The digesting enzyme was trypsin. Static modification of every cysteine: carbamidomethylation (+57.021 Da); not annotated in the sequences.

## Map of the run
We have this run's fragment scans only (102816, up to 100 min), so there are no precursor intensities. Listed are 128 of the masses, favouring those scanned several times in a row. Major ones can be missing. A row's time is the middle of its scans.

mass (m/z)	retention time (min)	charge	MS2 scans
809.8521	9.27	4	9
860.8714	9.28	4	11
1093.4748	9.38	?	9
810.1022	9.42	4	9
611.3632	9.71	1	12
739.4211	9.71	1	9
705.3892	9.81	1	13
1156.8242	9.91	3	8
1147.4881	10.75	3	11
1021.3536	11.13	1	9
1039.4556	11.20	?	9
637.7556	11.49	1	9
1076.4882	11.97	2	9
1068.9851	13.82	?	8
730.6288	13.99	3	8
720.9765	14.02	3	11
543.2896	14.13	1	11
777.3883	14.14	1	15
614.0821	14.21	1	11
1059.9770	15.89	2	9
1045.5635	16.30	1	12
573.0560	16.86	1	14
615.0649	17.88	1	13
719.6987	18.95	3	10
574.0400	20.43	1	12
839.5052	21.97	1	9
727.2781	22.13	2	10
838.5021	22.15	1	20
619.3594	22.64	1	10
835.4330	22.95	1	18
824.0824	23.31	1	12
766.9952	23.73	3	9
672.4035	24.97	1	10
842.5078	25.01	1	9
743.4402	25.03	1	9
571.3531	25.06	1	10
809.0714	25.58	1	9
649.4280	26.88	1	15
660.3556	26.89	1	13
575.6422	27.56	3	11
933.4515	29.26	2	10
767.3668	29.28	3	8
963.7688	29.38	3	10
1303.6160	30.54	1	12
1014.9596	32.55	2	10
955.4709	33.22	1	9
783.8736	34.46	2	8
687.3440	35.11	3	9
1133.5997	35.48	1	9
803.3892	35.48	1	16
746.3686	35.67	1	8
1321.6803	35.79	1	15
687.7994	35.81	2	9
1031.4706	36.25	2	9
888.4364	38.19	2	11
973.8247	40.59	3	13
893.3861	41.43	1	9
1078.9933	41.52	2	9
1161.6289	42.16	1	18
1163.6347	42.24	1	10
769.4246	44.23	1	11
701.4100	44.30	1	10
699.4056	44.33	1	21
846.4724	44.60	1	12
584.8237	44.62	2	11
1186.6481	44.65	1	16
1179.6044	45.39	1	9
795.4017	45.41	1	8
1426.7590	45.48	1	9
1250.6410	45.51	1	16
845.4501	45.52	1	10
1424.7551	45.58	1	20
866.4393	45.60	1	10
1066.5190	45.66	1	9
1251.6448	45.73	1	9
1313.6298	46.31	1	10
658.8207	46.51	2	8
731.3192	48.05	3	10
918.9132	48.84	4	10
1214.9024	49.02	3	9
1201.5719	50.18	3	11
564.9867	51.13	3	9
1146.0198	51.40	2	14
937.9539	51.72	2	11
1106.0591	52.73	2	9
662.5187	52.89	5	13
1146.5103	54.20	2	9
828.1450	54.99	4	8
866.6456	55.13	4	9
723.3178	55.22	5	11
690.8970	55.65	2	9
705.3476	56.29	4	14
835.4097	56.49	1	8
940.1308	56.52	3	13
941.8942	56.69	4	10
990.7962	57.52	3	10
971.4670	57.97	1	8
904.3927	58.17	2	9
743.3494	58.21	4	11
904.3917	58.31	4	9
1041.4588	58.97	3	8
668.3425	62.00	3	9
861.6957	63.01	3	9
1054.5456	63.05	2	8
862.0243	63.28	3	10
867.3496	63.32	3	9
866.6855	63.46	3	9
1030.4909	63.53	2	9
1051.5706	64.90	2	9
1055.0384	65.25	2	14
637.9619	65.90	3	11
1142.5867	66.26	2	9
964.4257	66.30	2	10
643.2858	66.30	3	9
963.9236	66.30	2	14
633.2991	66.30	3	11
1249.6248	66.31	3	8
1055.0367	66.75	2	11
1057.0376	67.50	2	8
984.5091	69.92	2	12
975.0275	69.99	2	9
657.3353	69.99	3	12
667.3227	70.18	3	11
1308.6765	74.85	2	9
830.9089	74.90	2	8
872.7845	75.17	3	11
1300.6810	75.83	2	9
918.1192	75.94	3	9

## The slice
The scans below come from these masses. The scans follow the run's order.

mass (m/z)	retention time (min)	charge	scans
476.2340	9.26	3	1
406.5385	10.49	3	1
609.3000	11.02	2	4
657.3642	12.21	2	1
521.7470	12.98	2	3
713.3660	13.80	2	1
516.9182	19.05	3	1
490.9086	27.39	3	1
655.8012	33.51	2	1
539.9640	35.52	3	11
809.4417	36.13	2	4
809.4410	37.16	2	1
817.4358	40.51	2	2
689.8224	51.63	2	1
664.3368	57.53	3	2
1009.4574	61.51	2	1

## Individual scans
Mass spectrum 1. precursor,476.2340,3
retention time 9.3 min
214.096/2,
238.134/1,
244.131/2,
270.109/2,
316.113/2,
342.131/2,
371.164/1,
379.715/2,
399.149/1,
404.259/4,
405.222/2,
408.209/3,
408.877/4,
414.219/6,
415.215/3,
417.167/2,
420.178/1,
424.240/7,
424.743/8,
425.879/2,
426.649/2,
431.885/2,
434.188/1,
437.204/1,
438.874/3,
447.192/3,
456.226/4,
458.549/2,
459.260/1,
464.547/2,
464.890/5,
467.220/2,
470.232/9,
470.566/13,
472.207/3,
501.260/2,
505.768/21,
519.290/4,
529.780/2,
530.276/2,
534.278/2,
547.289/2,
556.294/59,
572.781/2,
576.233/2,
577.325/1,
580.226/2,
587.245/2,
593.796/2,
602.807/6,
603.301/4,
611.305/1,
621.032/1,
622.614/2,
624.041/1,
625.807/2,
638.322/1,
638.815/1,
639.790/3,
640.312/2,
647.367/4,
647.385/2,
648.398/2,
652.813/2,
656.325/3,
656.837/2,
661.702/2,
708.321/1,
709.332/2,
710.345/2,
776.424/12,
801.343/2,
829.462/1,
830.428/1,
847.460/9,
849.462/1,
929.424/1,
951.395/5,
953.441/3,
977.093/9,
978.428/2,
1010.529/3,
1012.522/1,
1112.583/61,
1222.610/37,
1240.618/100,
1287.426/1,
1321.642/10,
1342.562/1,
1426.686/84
Fragment matches:
244.131,internal KD
316.113,b3
379.715,y6-18^2
399.149,b4-18
404.259,y3
417.167,b4
424.240,y7^2
470.232,precursor-18^3
470.566,precursor-18^3 iso1
505.768,y8^2
519.290,y4
547.289,y9-18^2
556.294,y9^2
580.226,b5
647.385,y5
656.325,y11^2
776.424,y6
829.462,y7-18
830.428,y7-17
847.460,y7
1010.529,y8
1222.610,y10-18
1240.618,y10
1426.686,precursor
Best hit: DAETYAEKDKTR
Certainty: 99%

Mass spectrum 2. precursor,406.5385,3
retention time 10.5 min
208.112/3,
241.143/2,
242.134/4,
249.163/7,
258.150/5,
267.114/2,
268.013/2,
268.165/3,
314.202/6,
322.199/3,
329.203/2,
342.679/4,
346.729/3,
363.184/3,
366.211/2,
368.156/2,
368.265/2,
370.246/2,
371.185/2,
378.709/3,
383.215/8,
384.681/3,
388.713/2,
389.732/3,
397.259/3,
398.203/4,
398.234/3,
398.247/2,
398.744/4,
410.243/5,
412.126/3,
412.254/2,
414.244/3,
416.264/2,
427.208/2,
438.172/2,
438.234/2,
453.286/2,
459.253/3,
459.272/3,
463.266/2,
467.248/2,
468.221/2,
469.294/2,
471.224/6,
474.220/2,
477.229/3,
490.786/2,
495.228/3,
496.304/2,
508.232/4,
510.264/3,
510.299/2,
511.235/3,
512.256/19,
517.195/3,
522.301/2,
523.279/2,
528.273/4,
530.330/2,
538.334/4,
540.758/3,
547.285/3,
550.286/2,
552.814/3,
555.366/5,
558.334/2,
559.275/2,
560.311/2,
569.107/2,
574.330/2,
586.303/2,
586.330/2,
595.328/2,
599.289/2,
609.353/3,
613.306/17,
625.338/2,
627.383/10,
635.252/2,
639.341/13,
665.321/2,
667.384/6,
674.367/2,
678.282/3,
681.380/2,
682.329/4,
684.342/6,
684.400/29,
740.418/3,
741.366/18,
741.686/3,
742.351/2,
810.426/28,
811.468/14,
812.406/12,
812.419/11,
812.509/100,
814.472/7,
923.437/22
Fragment matches:
249.163,a2
342.679,y6^2
368.156,internal TEH
371.185,y7^2
383.215,y3
471.224,y9^2
477.229,b4
495.228,y4-17
512.256,y4
613.306,y5
684.342,y6
741.366,y7
812.406,y8
923.437,y9-18
Best hit: YIEAGATEHAR
Certainty: 99%

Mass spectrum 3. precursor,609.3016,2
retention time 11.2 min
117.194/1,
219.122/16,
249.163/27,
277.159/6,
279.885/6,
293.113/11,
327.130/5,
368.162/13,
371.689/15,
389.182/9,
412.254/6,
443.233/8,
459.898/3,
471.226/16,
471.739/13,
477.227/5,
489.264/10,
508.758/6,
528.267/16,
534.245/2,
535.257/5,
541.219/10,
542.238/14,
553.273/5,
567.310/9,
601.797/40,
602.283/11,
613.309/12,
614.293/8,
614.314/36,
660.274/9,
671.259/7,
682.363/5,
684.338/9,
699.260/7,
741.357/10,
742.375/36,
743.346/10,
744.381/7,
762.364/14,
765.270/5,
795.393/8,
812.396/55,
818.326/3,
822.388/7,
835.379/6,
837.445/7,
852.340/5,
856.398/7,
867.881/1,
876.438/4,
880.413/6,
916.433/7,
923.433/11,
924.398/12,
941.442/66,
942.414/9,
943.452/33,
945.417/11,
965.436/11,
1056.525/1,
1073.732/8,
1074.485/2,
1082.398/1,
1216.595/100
Same neutral mass as scan 2, in a different charge state. Recurring here: scan 2's b4, y5, y6, y7, y8 and y9^2.
Fragment matches:
249.163,a2
277.159,b2
471.226,y9^2
477.227,b4
534.245,b5
613.309,y5
684.338,y6
741.357,y7
812.396,y8
835.379,b8
923.433,y9-18
924.398,y9-17
941.442,y9
Best hit: YIEAGATEHAR
Certainty: 99%

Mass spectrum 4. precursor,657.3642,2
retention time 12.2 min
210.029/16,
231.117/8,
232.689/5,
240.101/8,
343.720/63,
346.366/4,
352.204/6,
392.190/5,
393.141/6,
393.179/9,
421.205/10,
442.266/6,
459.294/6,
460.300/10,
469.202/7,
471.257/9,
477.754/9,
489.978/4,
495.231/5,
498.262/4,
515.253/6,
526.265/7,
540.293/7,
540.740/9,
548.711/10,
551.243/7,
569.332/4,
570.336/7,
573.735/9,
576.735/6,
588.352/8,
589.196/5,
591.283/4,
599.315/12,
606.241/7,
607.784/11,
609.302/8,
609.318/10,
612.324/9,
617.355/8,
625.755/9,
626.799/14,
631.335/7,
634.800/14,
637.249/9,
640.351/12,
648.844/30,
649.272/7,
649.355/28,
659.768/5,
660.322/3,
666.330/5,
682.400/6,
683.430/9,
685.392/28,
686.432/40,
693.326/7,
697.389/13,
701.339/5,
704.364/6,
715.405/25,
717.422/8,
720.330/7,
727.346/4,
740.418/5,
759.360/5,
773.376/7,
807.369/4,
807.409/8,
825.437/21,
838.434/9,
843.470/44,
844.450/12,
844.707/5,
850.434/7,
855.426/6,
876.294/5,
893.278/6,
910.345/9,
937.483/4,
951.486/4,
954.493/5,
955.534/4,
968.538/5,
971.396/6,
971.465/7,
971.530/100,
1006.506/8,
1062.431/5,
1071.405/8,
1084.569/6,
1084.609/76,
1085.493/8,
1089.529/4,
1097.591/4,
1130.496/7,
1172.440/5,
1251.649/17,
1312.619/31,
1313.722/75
Fragment matches:
442.266,y4-17
459.294,y4
471.257,b4
477.754,y8-17^2
599.315,b5
648.844,precursor-17^2
715.405,y6
843.470,y7
855.426,b7
951.486,b8-17
954.493,y8-17
971.530,y8
1084.609,y9
1313.722,precursor
Best hit: TQIQQQQLQAK
Certainty: 99%

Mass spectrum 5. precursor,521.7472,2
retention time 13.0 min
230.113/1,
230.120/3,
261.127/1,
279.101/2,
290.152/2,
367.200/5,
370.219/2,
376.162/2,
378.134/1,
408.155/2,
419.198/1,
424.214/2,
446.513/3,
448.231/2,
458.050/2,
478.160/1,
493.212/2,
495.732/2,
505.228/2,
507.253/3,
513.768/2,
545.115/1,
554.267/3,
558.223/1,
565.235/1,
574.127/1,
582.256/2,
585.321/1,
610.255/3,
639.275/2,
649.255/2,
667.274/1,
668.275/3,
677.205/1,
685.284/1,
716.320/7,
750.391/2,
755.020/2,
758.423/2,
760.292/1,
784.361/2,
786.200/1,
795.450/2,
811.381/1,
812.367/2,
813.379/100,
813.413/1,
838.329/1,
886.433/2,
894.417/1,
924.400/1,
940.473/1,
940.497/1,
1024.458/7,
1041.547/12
Fragment matches:
230.113,b2
367.200,y3
610.255,internal PYDAY
667.274,internal PYDAYG
716.320,y6
813.379,y7
924.400,y8-17
Best hit: TQPYDAYGK
Certainty: 80%

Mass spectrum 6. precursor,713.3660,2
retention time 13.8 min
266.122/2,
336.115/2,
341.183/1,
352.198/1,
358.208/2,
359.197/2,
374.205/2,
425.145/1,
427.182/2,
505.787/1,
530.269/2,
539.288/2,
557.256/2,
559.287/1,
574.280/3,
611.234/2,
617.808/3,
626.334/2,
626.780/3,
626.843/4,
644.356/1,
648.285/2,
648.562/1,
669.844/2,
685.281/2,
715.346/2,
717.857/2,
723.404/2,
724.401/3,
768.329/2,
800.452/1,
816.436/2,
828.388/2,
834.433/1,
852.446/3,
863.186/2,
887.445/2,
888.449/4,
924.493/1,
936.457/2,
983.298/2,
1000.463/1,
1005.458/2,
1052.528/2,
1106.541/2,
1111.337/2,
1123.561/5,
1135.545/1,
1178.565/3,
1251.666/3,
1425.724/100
Fragment matches:
358.208,y3-18
359.197,y3-17
374.205,b4
539.288,y4
557.256,b6-17
574.280,b6
617.808,y11-17^2
626.334,y11^2
669.844,y12^2
723.404,y6
834.433,y7-18
852.446,y7
887.445,b9
1052.528,y9
1106.541,y10-17
1123.561,y10
1178.565,b11
1251.666,y11
1425.724,precursor
Best hit: SSKAEAEALYQTK
Certainty: 99%

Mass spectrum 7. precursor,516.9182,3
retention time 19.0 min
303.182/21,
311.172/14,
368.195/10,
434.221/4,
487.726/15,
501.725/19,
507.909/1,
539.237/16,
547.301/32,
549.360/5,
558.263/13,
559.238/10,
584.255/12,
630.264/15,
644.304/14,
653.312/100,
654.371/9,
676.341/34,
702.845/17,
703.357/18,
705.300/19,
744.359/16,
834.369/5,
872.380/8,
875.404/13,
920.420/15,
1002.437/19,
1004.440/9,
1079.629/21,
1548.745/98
Fragment matches:
303.182,y2
434.221,y3
501.725,b10^2
547.301,y4
558.263,b11^2
644.304,y11-18^2
653.312,y11^2
676.341,y5
702.845,y12^2
744.359,b8
920.420,y7
1002.437,b10
1548.745,precursor
Best hit: SGVGEKADEELMQR
Certainty: 99%

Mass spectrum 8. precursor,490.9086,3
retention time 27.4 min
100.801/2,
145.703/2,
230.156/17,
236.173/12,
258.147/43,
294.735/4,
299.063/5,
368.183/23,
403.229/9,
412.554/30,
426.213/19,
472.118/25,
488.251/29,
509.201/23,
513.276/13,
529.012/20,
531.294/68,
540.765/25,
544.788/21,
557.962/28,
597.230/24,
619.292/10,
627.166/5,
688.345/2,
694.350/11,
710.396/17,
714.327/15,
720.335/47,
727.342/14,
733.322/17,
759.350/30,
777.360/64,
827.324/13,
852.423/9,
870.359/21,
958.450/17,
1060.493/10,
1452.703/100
Fragment matches:
403.229,y3
488.251,b4
513.276,y4-18
531.294,y4
540.765,y9^2
619.292,b5
694.350,y5
720.335,b6
759.350,b7-18
777.360,b7
852.423,y7
Best hit: KDFPMTGYQEVR
Certainty: 99%

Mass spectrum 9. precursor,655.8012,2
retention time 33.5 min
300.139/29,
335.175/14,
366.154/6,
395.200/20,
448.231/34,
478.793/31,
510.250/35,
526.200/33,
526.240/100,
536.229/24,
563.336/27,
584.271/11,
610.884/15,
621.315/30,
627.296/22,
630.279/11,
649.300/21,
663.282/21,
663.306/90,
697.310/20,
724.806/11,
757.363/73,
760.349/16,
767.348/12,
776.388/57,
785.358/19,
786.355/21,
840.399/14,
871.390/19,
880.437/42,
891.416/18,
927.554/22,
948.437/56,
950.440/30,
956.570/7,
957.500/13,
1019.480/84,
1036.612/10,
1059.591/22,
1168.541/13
Fragment matches:
395.200,y3
510.250,y9^2
526.240,y4
627.296,y11^2
630.279,b7-18
663.306,y5
757.363,a8
767.348,b8-18
776.388,y6
785.358,b8
891.416,y7
948.437,y8
1019.480,y9
Best hit: GSFAGDLHMYGR
Certainty: 99%

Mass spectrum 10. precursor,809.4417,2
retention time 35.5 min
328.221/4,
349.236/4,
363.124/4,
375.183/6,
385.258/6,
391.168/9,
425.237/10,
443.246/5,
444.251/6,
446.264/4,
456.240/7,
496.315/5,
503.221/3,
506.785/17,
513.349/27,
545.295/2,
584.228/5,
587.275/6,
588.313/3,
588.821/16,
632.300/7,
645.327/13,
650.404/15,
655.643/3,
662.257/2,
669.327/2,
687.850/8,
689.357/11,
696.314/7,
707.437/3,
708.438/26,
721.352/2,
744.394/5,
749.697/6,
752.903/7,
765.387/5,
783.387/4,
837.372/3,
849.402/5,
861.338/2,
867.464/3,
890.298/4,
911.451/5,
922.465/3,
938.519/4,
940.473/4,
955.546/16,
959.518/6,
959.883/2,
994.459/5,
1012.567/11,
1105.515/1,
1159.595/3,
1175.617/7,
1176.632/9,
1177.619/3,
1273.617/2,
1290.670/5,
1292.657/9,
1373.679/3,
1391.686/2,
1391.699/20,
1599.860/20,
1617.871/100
Fragment matches:
328.221,b3
425.237,b4-18
443.246,b4
496.315,y4-17
506.785,y9^2
513.349,y4
588.313,y10^2
645.327,b6-18
650.404,y5
687.850,y12-17^2
707.437,y6
744.394,y13-17^2
752.903,y13^2
911.451,b8
938.519,y8-17
955.546,y8
1012.567,y9
1105.515,b10
1175.617,y10
1273.617,y11-17
1290.670,y11
1373.679,y12-18
1391.699,y12
1617.871,precursor
Best hit: ILTDYGFTGHPLRK
Certainty: 99%

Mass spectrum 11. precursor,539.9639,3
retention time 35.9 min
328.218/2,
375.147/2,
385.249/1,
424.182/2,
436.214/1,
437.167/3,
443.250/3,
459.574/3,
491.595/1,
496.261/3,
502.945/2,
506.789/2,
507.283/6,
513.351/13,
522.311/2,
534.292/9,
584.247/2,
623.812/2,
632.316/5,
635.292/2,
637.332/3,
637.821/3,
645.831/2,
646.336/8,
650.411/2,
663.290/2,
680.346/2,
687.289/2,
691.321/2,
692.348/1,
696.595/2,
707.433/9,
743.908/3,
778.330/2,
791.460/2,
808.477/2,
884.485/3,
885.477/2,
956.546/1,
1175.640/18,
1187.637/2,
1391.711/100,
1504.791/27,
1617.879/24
Same neutral mass as scan 10, at another charge and at about the same time. The peaks in common include scan 10's b3, b4, y4, y5, y6, y9^2, y10 and y12.
Fragment matches:
328.218,b3
437.167,internal TDYG
443.250,b4
506.789,y9^2
513.351,y4
534.292,precursor-17^3
645.831,y11^2
650.411,y5
707.433,y6
791.460,y7-17
808.477,y7
1175.640,y10
1391.711,y12
1504.791,y13
1617.879,precursor
Best hit: ILTDYGFTGHPLRK
Certainty: 99%

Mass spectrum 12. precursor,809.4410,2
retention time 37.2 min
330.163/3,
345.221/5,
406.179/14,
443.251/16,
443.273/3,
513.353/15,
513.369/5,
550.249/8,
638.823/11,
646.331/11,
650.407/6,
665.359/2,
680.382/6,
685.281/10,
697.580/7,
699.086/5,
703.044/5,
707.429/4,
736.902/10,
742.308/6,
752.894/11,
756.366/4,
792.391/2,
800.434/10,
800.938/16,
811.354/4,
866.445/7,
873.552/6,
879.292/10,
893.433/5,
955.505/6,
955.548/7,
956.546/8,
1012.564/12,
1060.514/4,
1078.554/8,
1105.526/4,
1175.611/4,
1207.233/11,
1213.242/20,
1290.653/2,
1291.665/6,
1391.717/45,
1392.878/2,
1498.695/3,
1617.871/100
The same precursor as scan 10, but 2 min later. Shared peaks include that scan's y5, y6, y8, y9, y10, y11, y12 and y13^2.
Fragment matches:
330.163,internal LTD
443.251,b4
513.353,y4
650.407,y5
707.429,y6
752.894,y13^2
792.391,b7-18
800.434,precursor-18^2
800.938,precursor-17^2
893.433,b8-18
955.548,y8
956.546,y8 iso1
1012.564,y9
1105.526,b10
1175.611,y10
1290.653,y11
1391.717,y12
1617.871,precursor
Best hit: ILTDYGFTGHPLRK
Certainty: 99%

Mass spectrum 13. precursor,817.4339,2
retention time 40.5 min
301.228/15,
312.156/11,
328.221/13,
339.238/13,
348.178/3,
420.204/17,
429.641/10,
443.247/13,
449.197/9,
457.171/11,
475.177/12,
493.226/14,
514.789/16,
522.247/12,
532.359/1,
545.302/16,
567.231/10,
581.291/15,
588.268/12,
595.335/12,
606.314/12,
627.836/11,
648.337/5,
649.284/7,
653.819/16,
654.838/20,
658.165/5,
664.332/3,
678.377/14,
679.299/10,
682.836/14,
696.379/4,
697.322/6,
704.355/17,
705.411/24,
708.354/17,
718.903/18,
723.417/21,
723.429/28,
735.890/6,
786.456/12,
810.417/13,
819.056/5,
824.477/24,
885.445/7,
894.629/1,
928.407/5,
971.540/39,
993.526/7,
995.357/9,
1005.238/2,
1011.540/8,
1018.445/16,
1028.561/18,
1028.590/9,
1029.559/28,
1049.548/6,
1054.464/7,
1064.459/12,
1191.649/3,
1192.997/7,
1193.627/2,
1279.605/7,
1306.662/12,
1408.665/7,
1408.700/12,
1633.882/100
Fragment matches:
328.221,b3
443.247,b4
493.226,internal LTDY
514.789,y9^2
606.314,b5
653.819,y11^2
704.355,y12^2
723.429,y6
810.417,b7
824.477,y7
971.540,y8
1011.540,y9-17
1028.561,y9
1191.649,y10
1306.662,y11
1633.882,precursor
Best hit: ILTDYGFTGH[Oxidation]PLRK
Certainty: 35%
Other candidates: ILTDYGFTGHP[Oxidation]LRK [25%]
Localization is not certain.

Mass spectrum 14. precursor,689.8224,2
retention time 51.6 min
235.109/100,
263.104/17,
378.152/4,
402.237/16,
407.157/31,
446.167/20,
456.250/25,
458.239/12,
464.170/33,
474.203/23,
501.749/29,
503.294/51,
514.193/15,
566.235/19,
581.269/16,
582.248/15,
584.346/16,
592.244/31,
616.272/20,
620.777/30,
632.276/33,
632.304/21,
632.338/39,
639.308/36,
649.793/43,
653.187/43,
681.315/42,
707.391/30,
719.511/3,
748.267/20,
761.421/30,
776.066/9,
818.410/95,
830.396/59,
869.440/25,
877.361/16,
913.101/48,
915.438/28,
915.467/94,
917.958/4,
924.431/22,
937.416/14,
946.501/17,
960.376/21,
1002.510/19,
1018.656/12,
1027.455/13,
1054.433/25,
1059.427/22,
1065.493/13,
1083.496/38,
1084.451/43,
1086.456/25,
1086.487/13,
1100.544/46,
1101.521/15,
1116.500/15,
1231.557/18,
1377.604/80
Fragment matches:
235.109,a2
263.104,b2
446.167,b4-18
458.239,y7^2
464.170,b4
501.749,y8^2
503.294,y4
632.304,y10^2
632.338,y5
681.315,precursor-17^2
818.410,y6
915.467,y7
960.376,b8-17
1002.510,y8
Best hit: DFNSPWETLNR
Certainty: 99%

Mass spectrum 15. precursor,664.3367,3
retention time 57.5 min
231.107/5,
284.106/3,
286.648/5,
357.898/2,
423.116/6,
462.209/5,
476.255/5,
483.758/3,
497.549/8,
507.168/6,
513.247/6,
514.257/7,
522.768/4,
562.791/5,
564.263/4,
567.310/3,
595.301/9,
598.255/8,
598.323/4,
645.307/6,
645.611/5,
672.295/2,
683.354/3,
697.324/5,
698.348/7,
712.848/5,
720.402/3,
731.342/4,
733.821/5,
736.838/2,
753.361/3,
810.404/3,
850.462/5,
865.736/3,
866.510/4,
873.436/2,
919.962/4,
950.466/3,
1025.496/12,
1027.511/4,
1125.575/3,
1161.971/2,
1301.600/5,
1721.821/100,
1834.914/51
Fragment matches:
483.758,b9^2
513.247,y9^2
562.791,y10^2
567.310,b6
595.301,y5
712.848,y12^2
1025.496,y9
1721.821,y15
1834.914,y16
Best hit: GVLPAEYHVPAFDPTYKS
Certainty: 90%

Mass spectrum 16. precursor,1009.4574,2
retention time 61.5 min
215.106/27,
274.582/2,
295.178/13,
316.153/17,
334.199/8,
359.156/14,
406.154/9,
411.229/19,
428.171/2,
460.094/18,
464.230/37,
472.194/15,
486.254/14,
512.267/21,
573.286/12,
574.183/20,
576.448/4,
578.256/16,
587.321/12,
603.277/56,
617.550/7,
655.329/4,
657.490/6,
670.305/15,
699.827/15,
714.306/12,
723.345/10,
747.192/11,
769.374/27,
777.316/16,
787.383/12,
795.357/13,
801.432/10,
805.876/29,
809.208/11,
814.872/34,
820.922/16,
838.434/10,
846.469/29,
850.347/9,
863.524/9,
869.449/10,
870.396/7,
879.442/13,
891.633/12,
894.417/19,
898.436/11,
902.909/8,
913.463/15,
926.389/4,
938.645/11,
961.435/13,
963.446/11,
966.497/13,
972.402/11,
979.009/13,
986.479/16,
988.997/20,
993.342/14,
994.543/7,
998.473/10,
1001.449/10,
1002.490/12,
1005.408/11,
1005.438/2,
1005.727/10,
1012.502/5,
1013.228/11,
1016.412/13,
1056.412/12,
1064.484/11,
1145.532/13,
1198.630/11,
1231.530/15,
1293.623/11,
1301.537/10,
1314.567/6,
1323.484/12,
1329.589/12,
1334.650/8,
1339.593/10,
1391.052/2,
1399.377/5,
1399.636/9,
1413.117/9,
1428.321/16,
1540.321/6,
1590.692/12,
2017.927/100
Fragment matches: none
Best hit: no reliable match

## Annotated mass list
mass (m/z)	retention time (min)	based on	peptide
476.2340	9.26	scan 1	DAETYAEKDKTR
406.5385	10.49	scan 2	YIEAGATEHAR
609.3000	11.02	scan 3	YIEAGATEHAR
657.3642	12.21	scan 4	TQIQQQQLQAK
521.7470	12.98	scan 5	TQPYDAYGK (uncertain)
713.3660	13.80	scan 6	SSKAEAEALYQTK
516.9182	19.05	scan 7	SGVGEKADEELMQR
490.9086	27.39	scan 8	KDFPMTGYQEVR
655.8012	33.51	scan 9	GSFAGDLHMYGR
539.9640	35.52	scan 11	ILTDYGFTGHPLRK
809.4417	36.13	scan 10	ILTDYGFTGHPLRK
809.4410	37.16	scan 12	ILTDYGFTGHPLRK
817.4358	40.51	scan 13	ILTDYGFTGH[Oxidation]PLRK (only a guess)
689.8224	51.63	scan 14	DFNSPWETLNR
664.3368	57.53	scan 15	GVLPAEYHVPAFDPTYKS
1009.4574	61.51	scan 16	unknown